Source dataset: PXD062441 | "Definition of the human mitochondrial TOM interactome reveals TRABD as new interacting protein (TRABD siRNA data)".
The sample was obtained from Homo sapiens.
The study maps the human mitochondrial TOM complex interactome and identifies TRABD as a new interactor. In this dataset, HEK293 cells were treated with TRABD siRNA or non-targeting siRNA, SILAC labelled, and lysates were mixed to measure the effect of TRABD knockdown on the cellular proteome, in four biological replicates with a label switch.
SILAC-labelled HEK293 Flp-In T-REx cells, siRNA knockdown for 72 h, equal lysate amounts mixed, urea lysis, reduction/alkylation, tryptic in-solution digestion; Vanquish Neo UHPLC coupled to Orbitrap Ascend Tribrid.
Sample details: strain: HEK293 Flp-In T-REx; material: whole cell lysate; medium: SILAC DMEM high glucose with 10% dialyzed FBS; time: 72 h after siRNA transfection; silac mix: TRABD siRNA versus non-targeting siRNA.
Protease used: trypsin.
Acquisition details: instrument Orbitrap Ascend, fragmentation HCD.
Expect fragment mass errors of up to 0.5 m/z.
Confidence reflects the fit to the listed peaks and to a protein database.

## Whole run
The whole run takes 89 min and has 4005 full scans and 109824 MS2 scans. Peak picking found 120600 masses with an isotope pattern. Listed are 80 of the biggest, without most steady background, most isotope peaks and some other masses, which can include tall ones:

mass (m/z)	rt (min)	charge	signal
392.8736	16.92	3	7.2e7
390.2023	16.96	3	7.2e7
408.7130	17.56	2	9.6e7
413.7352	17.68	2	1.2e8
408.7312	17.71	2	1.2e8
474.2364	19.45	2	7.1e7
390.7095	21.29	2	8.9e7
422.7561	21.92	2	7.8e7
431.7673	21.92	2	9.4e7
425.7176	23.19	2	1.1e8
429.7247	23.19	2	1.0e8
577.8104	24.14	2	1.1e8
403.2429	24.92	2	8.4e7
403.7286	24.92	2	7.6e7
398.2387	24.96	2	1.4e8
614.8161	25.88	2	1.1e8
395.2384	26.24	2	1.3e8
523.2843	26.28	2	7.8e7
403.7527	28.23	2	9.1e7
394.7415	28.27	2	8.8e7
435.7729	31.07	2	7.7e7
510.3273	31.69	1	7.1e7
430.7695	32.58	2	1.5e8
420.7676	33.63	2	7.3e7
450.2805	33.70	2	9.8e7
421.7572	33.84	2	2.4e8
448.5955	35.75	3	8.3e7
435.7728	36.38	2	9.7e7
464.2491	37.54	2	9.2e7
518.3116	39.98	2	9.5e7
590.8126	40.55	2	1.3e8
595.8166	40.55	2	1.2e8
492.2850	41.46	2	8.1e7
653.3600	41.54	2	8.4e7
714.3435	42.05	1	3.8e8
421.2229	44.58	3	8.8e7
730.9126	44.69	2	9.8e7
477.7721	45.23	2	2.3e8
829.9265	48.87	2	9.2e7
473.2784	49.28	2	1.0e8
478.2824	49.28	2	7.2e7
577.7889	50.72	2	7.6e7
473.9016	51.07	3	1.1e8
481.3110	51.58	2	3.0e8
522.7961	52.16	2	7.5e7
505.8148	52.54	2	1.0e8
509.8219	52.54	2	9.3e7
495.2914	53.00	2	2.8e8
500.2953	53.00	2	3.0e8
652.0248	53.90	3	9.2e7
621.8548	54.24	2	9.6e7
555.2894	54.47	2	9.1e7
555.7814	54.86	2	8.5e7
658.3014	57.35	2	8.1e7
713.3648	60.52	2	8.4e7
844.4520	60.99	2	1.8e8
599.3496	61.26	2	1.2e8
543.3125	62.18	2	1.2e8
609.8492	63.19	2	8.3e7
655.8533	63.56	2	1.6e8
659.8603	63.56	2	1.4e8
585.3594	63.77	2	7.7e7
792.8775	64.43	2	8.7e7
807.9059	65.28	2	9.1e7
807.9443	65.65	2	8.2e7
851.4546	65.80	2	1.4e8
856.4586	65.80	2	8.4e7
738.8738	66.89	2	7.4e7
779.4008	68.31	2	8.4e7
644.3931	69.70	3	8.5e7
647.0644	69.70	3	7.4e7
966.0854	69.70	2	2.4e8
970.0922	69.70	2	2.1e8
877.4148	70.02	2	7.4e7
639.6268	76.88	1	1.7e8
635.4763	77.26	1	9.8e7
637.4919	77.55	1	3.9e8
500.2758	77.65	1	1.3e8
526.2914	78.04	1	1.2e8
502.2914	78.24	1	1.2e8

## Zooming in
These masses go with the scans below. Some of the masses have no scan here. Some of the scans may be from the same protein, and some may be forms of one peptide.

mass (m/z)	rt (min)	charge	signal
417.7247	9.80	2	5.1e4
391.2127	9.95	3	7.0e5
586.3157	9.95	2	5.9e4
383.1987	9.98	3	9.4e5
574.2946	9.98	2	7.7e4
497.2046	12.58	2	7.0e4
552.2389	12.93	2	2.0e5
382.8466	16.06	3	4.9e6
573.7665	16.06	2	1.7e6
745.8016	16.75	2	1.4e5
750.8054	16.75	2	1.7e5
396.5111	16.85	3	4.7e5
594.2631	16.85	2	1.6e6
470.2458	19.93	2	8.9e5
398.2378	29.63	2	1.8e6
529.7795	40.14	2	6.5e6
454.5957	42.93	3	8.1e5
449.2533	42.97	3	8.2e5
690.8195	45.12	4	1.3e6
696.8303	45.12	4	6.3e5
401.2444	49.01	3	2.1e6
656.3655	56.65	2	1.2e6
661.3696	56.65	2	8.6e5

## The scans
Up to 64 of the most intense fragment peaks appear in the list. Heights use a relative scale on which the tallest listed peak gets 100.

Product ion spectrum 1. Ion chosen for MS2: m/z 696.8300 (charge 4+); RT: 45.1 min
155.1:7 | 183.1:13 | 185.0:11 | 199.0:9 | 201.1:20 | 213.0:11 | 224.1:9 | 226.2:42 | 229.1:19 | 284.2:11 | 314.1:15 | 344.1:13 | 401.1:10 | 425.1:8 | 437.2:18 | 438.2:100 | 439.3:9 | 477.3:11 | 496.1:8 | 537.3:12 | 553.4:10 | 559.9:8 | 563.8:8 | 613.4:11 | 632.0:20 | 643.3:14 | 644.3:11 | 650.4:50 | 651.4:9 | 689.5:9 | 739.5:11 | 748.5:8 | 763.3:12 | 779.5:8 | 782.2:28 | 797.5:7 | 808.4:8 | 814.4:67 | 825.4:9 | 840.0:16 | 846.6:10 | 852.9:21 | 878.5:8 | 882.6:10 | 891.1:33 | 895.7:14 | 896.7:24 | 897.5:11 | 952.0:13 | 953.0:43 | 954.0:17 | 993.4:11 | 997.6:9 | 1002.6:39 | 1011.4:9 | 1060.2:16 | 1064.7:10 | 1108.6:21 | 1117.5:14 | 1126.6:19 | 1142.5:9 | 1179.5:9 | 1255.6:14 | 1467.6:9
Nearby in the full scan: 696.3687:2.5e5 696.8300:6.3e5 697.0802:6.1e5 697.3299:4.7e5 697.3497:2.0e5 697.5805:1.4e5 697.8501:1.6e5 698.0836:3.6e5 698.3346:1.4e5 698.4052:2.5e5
Shortlist:
1. IDDPTDSK[Label:13C(6)15N(2)]PEDWDK[Label:13C(6)15N(2)]PEHIPDPDAK[Label:13C(6)15N(2)] - 99%
Annotated peaks: {"155.1": "y1", "201.1": "a2", "226.2": "y2", "229.1": "b2", "344.1": "b3", "438.2": "y4", "439.3": "y4 M+1", "553.4": "y5", "563.8": "y10^2+", "632.0": "y11^2+", "650.4": "y6", "651.4": "y6 M+1", "689.5": "y12^2+", "748.5": "y19^3+", "763.3": "y7", "782.2": "y20^3+ or y13^2+", "814.4": "y21^3+", "840.0": "y14^2+", "852.9": "y22^3+", "878.5": "b15^2+", "891.1": "y23^3+", "953.0": "y16^2+", "1002.6": "b17-H2O^2+", "1011.4": "b17^2+ or y9-H2O", "1064.7": "y18^2+", "1126.6": "y10"}

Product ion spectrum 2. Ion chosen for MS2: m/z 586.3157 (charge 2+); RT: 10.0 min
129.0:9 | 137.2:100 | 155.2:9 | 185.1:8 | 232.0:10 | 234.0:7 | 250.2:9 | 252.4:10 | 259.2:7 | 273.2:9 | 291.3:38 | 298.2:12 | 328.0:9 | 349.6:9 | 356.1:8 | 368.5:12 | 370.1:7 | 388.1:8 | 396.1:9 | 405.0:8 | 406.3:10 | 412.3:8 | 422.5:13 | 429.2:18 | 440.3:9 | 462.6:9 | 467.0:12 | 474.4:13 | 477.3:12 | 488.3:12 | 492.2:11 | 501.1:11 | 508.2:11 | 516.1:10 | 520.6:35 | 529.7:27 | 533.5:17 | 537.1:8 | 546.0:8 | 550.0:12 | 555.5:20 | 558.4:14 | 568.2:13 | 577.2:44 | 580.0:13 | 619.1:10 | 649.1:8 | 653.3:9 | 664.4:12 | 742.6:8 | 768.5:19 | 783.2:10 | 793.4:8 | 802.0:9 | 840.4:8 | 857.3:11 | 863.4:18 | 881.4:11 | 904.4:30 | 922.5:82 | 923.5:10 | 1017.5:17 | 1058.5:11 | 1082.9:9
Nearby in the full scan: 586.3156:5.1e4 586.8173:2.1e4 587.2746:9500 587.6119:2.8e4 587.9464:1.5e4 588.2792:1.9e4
Shortlist:
1. LK[Label:13C(6)15N(2)]EEEEDK[Label:13C(6)15N(2)]K[Label:13C(6)15N(2)] - 99%
Annotated peaks: {"137.2": "y1-H2O", "155.2": "y1", "250.2": "b2", "259.2": "y4-H2O^2+", "273.2": "y2-H2O", "291.3": "y2", "406.3": "y3", "508.2": "b4", "577.2": "p-H2O^2+", "664.4": "y5", "793.4": "y6", "863.4": "b7-H2O", "881.4": "b7", "904.4": "y7-H2O", "922.5": "y7", "923.5": "y7 M+1", "1017.5": "b8", "1058.5": "y8"}

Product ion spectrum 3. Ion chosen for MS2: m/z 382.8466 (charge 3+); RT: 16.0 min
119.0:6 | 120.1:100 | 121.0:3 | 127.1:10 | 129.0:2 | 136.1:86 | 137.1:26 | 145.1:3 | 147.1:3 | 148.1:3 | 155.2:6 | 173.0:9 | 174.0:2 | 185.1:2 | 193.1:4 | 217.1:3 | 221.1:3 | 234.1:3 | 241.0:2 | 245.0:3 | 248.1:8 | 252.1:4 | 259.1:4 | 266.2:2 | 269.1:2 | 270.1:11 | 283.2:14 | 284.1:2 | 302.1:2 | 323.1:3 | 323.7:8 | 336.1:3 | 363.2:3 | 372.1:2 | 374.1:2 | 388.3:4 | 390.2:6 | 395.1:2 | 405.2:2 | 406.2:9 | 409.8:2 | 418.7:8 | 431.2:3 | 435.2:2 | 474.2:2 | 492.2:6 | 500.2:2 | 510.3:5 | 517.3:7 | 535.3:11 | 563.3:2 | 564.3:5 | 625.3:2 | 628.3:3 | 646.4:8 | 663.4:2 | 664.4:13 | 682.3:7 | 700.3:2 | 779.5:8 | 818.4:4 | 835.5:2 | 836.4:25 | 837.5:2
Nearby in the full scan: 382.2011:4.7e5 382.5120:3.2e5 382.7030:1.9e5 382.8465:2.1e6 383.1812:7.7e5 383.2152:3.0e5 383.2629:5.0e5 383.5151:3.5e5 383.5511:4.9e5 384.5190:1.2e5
Shortlist:
1. FYGDEEK[Label:13C(6)15N(2)]DK[Label:13C(6)15N(2)] - 99%
Annotated peaks: {"120.1": "imm F", "136.1": "imm Y", "155.2": "y1", "270.1": "y2", "283.2": "a2", "323.7": "y5-H2O^2+", "388.3": "y3-H2O", "390.2": "y6^2+", "406.2": "y3", "418.7": "y7^2+", "517.3": "y4-H2O", "535.3": "y4", "646.4": "y5-H2O", "664.4": "y5", "779.5": "y6", "818.4": "y7-H2O", "836.4": "y7", "837.5": "y7 M+1"}

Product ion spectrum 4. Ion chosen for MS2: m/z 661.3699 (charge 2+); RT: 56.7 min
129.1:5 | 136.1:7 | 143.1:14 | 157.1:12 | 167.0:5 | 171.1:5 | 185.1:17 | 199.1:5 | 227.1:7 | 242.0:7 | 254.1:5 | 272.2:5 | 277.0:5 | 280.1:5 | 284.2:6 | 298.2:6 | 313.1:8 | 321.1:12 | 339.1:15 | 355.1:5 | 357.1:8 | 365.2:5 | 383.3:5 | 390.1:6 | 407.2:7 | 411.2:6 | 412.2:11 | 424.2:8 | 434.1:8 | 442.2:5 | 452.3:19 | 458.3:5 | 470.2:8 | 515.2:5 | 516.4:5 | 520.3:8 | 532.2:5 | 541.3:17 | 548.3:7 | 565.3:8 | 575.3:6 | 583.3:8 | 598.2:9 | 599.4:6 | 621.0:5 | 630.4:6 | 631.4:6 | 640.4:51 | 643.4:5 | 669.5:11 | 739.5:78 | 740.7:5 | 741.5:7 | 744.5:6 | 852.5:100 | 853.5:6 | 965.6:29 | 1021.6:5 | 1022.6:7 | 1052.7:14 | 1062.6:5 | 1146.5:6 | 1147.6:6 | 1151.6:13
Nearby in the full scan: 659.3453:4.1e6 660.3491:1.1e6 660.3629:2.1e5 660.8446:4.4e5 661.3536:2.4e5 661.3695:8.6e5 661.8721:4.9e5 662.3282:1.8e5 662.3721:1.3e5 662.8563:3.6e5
Shortlist:
1. DGPSLLVVEQVR[Label:13C(6)15N(4)] - 99%
Annotated peaks: {"167.0": "y1-H2O", "185.1": "y1", "242.0": "a3", "284.2": "y2", "339.1": "b4-H2O", "357.1": "b4", "412.2": "y3", "442.2": "a5", "452.3": "b5-H2O", "470.2": "b5", "541.3": "y4", "565.3": "b6-H2O", "583.3": "b6", "640.4": "y5", "739.5": "y6", "852.5": "y7", "853.5": "y7 M+1", "965.6": "y8", "1021.6": "b10-NH3", "1052.7": "y9"}

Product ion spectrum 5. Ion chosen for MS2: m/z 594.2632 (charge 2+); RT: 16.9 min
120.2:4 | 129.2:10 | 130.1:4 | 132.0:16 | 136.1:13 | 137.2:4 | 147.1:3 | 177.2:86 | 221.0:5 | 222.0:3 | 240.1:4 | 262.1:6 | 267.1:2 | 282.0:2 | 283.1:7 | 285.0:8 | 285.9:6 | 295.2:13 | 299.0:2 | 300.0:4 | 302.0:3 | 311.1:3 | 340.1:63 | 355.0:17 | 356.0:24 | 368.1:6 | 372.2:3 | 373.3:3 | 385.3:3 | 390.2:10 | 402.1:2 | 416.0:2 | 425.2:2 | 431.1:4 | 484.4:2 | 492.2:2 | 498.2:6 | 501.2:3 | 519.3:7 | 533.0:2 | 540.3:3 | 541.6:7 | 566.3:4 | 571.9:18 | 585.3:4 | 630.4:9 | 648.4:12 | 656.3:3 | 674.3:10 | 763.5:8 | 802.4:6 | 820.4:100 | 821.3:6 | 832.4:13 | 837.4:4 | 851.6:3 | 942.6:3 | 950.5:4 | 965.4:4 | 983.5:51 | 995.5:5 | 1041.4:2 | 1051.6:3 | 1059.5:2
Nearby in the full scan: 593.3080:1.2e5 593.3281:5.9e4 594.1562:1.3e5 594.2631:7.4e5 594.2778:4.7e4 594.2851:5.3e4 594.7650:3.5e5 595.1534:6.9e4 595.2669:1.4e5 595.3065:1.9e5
Shortlist:
1. [Carbamidomethyl]-FYGDEEKDK - 85%
Annotated peaks: {"120.2": "imm F", "129.2": "y1-H2O", "136.1": "imm Y", "147.1": "y1", "177.2": "a1", "262.1": "y2", "340.1": "a2", "390.2": "y3", "425.2": "b3", "501.2": "y4-H2O", "519.3": "y4", "540.3": "b4", "585.3": "p-H2O^2+", "630.4": "y5-H2O", "648.4": "y5", "763.5": "y6", "802.4": "y7-H2O", "820.4": "y7", "821.3": "y7 M+1", "965.4": "y8-H2O", "983.5": "y8", "1041.4": "b8"}

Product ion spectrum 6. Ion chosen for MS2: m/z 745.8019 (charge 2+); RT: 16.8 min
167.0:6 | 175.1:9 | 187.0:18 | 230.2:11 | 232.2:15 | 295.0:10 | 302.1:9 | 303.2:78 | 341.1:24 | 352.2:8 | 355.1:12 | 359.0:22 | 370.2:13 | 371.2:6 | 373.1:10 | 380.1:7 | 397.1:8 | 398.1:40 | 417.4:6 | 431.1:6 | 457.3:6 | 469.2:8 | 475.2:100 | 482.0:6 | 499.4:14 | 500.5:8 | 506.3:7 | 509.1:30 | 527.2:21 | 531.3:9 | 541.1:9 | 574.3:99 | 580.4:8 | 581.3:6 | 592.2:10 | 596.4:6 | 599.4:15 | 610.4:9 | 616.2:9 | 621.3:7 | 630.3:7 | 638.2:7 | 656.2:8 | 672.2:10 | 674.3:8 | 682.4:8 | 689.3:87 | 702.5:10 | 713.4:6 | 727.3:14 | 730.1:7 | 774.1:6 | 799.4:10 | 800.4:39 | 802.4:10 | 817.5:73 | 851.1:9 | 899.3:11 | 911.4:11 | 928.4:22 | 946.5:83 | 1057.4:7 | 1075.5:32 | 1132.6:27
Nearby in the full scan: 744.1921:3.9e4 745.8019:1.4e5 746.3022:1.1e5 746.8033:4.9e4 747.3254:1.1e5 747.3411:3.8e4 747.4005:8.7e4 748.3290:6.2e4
Shortlist:
1. EGGDGEEQDVGDAGR - 99%
Annotated peaks: {"175.1": "y1", "187.0": "b2", "232.2": "y2", "303.2": "y3", "341.1": "b4-H2O", "359.0": "b4", "398.1": "b5-H2O", "457.3": "y5-H2O", "475.2": "y5", "527.2": "b6-H2O", "574.3": "y6", "656.2": "b7-H2O", "674.3": "b7", "689.3": "y7", "799.4": "y8-H2O", "800.4": "y8-NH3", "802.4": "b8", "817.5": "y8", "899.3": "b9-H2O", "928.4": "y9-H2O", "946.5": "y9", "1057.4": "y10-H2O", "1075.5": "y10", "1132.6": "y11"}

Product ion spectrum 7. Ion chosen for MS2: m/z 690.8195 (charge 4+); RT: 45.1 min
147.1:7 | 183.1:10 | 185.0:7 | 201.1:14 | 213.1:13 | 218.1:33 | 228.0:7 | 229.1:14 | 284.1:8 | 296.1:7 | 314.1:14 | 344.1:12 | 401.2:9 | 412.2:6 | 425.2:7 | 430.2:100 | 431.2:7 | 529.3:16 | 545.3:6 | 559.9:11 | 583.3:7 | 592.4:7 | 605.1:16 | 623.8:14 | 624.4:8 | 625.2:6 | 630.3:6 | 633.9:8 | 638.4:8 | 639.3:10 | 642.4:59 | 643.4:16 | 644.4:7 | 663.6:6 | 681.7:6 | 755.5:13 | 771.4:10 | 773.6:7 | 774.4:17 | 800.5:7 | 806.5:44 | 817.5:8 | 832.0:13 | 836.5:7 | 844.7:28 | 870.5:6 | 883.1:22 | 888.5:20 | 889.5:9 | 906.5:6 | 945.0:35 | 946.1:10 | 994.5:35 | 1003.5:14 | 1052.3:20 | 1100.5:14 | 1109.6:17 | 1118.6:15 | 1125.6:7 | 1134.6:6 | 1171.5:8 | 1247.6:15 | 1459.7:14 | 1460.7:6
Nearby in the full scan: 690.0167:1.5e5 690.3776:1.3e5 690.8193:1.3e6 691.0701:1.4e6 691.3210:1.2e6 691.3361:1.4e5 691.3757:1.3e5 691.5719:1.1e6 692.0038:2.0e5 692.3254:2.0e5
Against scan 1, the neutral mass is about 24.04 Da lighter. Shared peaks include scan 1's b2 and b3. Shifted by that mass, divided by the ion's charge: scan 1's y18^2+ to 1052.3, y21^3+ to 806.5, y22^3+ to 844.7, y23^3+ to 883.1.
Shortlist:
1. IDDPTDSKPEDWDKPEHIPDPDAK - 99%
Annotated peaks: {"147.1": "y1", "201.1": "a2 or y2-NH3", "218.1": "y2", "229.1": "b2", "344.1": "b3", "412.2": "y4-H2O", "430.2": "y4", "431.2": "y4 M+1", "545.3": "y5", "559.9": "y10^2+", "623.8": "y11^2+ or b16^3+", "630.3": "y16^3+", "639.3": "b6-H2O", "642.4": "y6", "643.4": "y6 M+1", "681.7": "y12^2+", "755.5": "y7", "774.4": "y13^2+", "806.5": "y21^3+", "832.0": "y14^2+", "844.7": "y22^3+", "870.5": "b15^2+", "883.1": "y23^3+", "945.0": "y16^2+", "994.5": "b17-H2O^2+", "1003.5": "b17^2+ or y9-H2O", "1052.3": "y18^2+", "1100.5": "y10-H2O", "1118.6": "y10"}

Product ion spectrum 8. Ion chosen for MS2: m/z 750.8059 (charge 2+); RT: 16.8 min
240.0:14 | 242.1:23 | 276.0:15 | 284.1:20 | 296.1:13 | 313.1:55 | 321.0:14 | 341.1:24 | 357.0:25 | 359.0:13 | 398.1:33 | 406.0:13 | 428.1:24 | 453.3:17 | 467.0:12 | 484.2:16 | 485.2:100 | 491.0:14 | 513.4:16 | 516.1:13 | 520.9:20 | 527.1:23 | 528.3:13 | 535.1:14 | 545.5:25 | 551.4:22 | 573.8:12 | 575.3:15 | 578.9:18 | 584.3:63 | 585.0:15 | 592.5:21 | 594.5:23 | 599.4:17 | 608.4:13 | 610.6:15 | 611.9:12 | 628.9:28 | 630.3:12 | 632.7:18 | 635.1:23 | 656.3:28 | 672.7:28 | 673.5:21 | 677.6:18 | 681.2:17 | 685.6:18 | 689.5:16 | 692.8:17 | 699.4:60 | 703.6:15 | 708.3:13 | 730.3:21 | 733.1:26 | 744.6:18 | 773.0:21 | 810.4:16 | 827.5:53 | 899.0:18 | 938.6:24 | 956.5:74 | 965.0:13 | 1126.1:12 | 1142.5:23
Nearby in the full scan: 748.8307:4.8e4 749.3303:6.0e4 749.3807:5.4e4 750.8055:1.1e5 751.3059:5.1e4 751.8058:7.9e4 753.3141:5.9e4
Against scan 6, this peptide measures about 10.01 Da heavier. Shared peaks include that scan's b4. Shifted by that mass: that scan's y2 to 242.1, y3 to 313.1, y5 to 485.2, y6 to 584.3, y7 to 699.4.
Shortlist:
1. EGGDGEEQDVGDAGR[Label:13C(6)15N(4)] - 99%
Annotated peaks: {"242.1": "y2", "313.1": "y3", "341.1": "b4-H2O", "359.0": "b4", "398.1": "b5-H2O", "428.1": "y4", "485.2": "y5", "527.1": "b6-H2O", "584.3": "y6", "699.4": "y7", "810.4": "y8-NH3", "827.5": "y8", "956.5": "y9", "1142.5": "y11"}

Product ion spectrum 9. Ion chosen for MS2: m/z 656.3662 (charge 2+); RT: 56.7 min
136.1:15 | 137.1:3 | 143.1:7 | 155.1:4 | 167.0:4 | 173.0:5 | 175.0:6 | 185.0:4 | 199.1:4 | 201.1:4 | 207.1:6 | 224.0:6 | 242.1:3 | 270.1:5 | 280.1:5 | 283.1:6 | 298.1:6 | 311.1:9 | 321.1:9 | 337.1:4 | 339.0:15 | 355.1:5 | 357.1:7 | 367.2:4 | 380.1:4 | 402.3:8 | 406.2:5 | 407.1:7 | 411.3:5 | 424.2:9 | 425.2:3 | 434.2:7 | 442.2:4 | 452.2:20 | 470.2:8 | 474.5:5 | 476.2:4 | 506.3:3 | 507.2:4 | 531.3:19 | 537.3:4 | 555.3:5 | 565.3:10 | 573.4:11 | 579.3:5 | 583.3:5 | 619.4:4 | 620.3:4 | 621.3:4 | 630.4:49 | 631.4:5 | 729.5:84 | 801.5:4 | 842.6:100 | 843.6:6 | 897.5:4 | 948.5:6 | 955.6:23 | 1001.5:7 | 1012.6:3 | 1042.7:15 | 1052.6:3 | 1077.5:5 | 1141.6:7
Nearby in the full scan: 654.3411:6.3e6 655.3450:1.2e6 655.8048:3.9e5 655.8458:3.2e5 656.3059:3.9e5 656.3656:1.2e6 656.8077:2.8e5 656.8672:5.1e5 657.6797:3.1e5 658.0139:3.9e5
Relative to scan 4, this peptide measures about 10.01 Da lighter. Shared peaks include that scan's b4, b5 and b6. Shifted by that mass: scan 4's y1 to 175.0, y3 to 402.3, y4 to 531.3, y5 to 630.4, y6 to 729.5.
Shortlist:
1. DGPSLLVVEQVR - 99%
Annotated peaks: {"155.1": "b2-H2O", "173.0": "b2", "175.0": "y1", "242.1": "a3", "270.1": "b3", "339.0": "b4-H2O", "357.1": "b4", "402.3": "y3", "442.2": "a5", "452.2": "b5-H2O", "470.2": "b5", "531.3": "y4", "555.3": "a6", "565.3": "b6-H2O", "583.3": "b6", "630.4": "y5", "631.4": "y5 M+1", "729.5": "y6", "842.6": "y7", "843.6": "y7 M+1", "955.6": "y8", "1042.7": "y9"}

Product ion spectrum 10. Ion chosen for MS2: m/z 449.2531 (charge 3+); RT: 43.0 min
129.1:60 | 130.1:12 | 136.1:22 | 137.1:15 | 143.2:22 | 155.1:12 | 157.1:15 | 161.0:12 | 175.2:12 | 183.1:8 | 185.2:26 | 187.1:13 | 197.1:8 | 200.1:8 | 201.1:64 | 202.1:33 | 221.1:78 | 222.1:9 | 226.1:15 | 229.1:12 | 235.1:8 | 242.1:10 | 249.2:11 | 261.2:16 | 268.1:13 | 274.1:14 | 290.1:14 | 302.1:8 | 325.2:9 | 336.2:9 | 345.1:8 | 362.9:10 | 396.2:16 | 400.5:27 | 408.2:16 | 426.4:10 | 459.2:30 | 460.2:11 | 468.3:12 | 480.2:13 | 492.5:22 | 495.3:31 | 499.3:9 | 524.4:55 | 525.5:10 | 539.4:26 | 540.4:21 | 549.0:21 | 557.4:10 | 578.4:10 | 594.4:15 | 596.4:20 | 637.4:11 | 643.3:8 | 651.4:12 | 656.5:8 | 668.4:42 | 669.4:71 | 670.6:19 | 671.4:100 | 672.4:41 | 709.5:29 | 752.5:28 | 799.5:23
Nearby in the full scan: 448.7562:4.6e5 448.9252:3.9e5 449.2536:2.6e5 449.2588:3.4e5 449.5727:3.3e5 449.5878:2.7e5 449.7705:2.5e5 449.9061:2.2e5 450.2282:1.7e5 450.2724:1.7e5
Shortlist:
1. KPVAGALDVSFNK - 99%
Annotated peaks: {"129.1": "y1-H2O", "261.2": "y2", "396.2": "b4", "408.2": "y3", "426.4": "b9^2+", "495.3": "y4", "524.4": "b6", "525.5": "b6 M+1", "594.4": "y5", "637.4": "b7", "709.5": "y6", "752.5": "b8"}

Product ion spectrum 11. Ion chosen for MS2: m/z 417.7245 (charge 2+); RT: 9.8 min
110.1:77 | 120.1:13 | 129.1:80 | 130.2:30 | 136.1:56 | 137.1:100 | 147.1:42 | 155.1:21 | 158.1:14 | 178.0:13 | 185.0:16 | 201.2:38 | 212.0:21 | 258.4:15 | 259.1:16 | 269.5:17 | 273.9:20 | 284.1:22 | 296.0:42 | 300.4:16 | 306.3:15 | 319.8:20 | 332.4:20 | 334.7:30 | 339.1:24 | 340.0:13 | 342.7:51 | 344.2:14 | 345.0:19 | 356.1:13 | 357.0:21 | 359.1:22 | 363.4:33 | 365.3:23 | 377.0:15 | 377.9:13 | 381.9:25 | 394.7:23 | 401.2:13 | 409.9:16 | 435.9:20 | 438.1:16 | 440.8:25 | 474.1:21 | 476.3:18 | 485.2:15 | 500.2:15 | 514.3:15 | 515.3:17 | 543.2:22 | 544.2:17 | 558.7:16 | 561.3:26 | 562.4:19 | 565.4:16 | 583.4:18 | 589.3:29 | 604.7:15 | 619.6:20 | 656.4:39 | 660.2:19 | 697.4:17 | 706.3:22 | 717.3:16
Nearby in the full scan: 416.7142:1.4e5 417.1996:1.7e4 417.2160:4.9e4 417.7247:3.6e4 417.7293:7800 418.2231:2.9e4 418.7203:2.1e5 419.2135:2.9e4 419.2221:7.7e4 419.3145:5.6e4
Shortlist:
1. HK[Label:13C(6)15N(2)]SDFGK[Label:13C(6)15N(2)] - 99%
Annotated peaks: {"120.1": "imm F", "137.1": "y1-H2O", "155.1": "y1", "212.0": "y2", "344.2": "b3-NH3", "359.1": "y3", "474.1": "y4", "476.3": "b4", "561.3": "y5", "697.4": "y6"}

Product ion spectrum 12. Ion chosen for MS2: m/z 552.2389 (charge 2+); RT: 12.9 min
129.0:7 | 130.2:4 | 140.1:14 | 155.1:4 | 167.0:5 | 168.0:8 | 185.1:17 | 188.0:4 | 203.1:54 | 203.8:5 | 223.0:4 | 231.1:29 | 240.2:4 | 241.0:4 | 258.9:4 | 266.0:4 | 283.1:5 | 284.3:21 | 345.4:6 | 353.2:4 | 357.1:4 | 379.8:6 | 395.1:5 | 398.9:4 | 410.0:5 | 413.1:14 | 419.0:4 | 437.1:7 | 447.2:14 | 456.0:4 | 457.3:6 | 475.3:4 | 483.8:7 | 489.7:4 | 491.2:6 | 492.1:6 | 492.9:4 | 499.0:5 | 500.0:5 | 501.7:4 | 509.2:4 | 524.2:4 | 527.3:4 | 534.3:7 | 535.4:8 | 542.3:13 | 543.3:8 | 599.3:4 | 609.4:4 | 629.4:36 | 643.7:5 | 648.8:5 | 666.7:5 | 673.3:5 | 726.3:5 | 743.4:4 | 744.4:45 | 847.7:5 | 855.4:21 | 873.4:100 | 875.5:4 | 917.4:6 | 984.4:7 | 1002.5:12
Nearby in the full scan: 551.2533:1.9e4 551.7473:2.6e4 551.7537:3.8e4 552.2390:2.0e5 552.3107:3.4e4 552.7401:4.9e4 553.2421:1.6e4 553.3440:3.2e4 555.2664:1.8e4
Shortlist:
1. TEEDSEEVR[Label:13C(6)15N(4)] - 99%
Annotated peaks: {"167.0": "y1-H2O", "168.0": "y1-NH3", "185.1": "y1", "203.1": "a2", "231.1": "b2", "284.3": "y2", "413.1": "y3", "447.2": "a4", "457.3": "b4-H2O", "475.3": "b4", "524.2": "y4-H2O", "542.3": "y4", "629.4": "y5", "673.3": "b6-H2O", "726.3": "y6-H2O", "744.4": "y6", "855.4": "y7-H2O", "873.4": "y7", "984.4": "y8-H2O", "1002.5": "y8"}

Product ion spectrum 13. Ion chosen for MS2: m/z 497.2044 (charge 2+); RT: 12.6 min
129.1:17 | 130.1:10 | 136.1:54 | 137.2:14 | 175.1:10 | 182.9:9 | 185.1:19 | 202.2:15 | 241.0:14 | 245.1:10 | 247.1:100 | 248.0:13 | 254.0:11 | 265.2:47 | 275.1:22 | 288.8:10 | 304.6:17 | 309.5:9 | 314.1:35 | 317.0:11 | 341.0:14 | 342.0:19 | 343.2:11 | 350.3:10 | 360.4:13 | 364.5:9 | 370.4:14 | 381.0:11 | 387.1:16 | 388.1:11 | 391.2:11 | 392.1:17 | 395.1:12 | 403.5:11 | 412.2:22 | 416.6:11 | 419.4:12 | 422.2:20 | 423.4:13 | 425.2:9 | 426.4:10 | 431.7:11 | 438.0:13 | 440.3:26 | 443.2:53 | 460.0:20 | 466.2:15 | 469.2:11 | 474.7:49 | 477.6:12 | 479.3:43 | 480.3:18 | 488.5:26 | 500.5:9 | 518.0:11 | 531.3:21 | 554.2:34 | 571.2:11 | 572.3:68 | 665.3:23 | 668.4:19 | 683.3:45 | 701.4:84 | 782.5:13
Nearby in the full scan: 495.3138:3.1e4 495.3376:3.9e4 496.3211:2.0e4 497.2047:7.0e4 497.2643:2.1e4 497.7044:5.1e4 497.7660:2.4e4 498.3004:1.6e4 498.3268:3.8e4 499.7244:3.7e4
Shortlist:
1. EYEEEER[Label:13C(6)15N(4)] - 99%
Annotated peaks: {"136.1": "imm Y", "185.1": "y1", "265.2": "a2", "275.1": "b2-H2O", "314.1": "y2", "422.2": "b3", "425.2": "y3-H2O", "443.2": "y3", "488.5": "p-H2O^2+", "572.3": "y4", "701.4": "y5"}

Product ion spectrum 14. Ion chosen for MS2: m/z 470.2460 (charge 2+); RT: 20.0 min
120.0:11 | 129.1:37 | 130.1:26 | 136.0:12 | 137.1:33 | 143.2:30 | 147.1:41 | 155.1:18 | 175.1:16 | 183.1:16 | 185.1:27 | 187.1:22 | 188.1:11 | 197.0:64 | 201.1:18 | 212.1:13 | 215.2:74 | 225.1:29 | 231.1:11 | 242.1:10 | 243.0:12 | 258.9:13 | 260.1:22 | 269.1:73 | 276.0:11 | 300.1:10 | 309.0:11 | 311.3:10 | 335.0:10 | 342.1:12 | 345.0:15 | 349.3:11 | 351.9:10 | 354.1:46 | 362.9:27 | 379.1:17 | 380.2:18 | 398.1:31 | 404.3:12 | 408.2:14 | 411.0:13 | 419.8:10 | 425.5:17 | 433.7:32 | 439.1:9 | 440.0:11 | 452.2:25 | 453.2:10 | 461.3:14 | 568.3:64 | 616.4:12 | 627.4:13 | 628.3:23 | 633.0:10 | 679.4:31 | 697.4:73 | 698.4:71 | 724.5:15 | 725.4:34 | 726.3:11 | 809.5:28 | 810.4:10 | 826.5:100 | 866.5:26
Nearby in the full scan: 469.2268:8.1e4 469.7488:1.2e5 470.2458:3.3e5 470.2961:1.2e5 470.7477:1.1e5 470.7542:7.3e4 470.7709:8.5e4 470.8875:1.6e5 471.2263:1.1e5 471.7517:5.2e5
Shortlist:
1. ELEVAEGGK[Label:13C(6)15N(2)] - 99%
Annotated peaks: {"137.1": "y1-H2O", "155.1": "y1", "212.1": "y2", "215.2": "a2", "225.1": "b2-H2O", "243.0": "b2", "269.1": "y3", "349.3": "y7^2+", "354.1": "b3-H2O", "380.2": "y4-H2O", "398.1": "y4", "461.3": "p-H2O^2+", "568.3": "y6", "697.4": "y7"}

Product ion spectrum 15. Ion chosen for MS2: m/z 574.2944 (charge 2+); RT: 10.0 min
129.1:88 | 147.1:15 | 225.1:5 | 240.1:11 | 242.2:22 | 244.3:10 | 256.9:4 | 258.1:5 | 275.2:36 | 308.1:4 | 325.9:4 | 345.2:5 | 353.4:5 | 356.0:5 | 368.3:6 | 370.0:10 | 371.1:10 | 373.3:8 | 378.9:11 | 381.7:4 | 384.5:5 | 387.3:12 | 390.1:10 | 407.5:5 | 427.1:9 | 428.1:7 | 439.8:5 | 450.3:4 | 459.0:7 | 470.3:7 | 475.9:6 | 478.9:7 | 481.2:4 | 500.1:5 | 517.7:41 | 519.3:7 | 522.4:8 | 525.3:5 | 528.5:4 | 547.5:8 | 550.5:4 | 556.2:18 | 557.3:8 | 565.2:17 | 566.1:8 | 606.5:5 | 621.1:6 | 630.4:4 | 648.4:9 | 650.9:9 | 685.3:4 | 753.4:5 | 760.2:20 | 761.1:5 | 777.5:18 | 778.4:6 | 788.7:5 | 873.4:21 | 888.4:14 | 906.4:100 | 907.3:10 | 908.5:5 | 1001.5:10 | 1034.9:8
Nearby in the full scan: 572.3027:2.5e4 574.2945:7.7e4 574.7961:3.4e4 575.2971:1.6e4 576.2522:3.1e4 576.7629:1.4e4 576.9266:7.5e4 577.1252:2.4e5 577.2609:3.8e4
Shortlist:
1. LKEEEEDKK - 99%
Annotated peaks: {"129.1": "y1-H2O", "147.1": "y1", "225.1": "b2-NH3", "242.2": "b2", "258.1": "y2-NH3", "275.2": "y2", "353.4": "b3-H2O", "390.1": "y3", "517.7": "y8^2+", "519.3": "y4", "565.2": "p-H2O^2+", "630.4": "y5-H2O", "648.4": "y5", "777.5": "y6", "778.4": "y6 M+1", "873.4": "b7", "888.4": "y7-H2O", "906.4": "y7", "907.3": "y7 M+1", "1001.5": "b8"}

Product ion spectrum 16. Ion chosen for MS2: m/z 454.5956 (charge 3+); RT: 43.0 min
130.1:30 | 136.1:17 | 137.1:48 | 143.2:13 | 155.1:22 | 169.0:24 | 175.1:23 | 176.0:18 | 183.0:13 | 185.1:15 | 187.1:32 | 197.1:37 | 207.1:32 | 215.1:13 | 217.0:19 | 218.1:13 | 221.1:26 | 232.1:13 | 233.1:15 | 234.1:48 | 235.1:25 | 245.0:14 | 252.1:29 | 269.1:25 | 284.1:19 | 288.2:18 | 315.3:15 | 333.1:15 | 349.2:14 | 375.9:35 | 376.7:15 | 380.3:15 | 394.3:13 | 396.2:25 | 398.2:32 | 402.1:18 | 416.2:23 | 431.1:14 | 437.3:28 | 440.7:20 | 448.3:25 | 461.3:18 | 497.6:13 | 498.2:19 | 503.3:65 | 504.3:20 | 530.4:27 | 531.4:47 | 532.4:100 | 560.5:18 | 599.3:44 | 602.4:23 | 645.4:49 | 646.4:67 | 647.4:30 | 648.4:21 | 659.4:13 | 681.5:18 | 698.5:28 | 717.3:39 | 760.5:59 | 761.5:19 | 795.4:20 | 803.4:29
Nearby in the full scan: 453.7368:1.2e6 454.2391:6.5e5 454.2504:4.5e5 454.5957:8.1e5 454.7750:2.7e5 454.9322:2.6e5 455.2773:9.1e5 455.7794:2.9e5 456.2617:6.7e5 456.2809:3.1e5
Shortlist:
1. K[Label:13C(6)15N(2)]PVAGALDVSFNK[Label:13C(6)15N(2)] - 99%
Annotated peaks: {"137.1": "y1-H2O", "155.1": "y1", "234.1": "b2", "252.1": "y2-NH3 or y4^2+", "269.1": "y2", "315.3": "b3-H2O", "398.2": "y3-H2O", "416.2": "y3", "461.3": "b5", "503.3": "y4", "504.3": "y4 M+1", "532.4": "b6", "602.4": "y5", "645.4": "b7", "717.3": "y6", "760.5": "b8", "761.5": "b8 M+1"}

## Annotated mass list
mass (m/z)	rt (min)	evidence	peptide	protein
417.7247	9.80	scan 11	HK[Label:13C(6)15N(2)]SDFGK[Label:13C(6)15N(2)]	CALR
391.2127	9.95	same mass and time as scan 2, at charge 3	LK[Label:13C(6)15N(2)]EEEEDK[Label:13C(6)15N(2)]K[Label:13C(6)15N(2)]	CALR
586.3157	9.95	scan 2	LK[Label:13C(6)15N(2)]EEEEDK[Label:13C(6)15N(2)]K[Label:13C(6)15N(2)]	CALR
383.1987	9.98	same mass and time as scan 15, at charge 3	LKEEEEDKK	CALR
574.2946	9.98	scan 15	LKEEEEDKK	CALR
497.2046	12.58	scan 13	EYEEEER[Label:13C(6)15N(4)]	CDC37
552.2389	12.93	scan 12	TEEDSEEVR[Label:13C(6)15N(4)]	CDC37
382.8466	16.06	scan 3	FYGDEEK[Label:13C(6)15N(2)]DK[Label:13C(6)15N(2)]	CALR
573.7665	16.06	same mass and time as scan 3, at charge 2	FYGDEEK[Label:13C(6)15N(2)]DK[Label:13C(6)15N(2)]	CALR
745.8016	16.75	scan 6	EGGDGEEQDVGDAGR	LRRC47
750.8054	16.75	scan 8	EGGDGEEQDVGDAGR[Label:13C(6)15N(4)]	LRRC47
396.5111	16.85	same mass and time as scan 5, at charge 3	[Carbamidomethyl]-FYGDEEKDK	CALR
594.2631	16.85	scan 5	[Carbamidomethyl]-FYGDEEKDK	CALR
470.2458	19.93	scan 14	ELEVAEGGK[Label:13C(6)15N(2)]	CDC37
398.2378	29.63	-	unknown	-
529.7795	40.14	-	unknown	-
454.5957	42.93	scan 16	K[Label:13C(6)15N(2)]PVAGALDVSFNK[Label:13C(6)15N(2)]	COPS8
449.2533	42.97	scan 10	KPVAGALDVSFNK	COPS8
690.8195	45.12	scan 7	IDDPTDSKPEDWDKPEHIPDPDAK	CALR
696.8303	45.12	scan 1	IDDPTDSK[Label:13C(6)15N(2)]PEDWDK[Label:13C(6)15N(2)]PEHIPDPDAK[Label:13C(6)15N(2)]	CALR
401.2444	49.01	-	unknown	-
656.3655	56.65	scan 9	DGPSLLVVEQVR	LRRC47
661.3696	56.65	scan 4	DGPSLLVVEQVR[Label:13C(6)15N(4)]	LRRC47

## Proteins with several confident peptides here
- Scans 1, 2, 3, 5, 7, 11 and 15: 4 peptides of Calreticulin (CALR, P27797). These scans cover residues 42-48, 56-64, 225-248 and 367-375 of its 417 residues.
- Scans 4, 6, 8 and 9: 2 peptides of Leucine-rich repeat-containing protein 47 (LRRC47, Q8N1G4). These scans cover residues 292-306 and 543-554 of its 583 residues.
- Scans 12, 13 and 14: 3 peptides of Hsp90 co-chaperone Cdc37 (CDC37, Q16543). These scans cover residues 70-78, 136-144 and 277-283 of its 378 residues.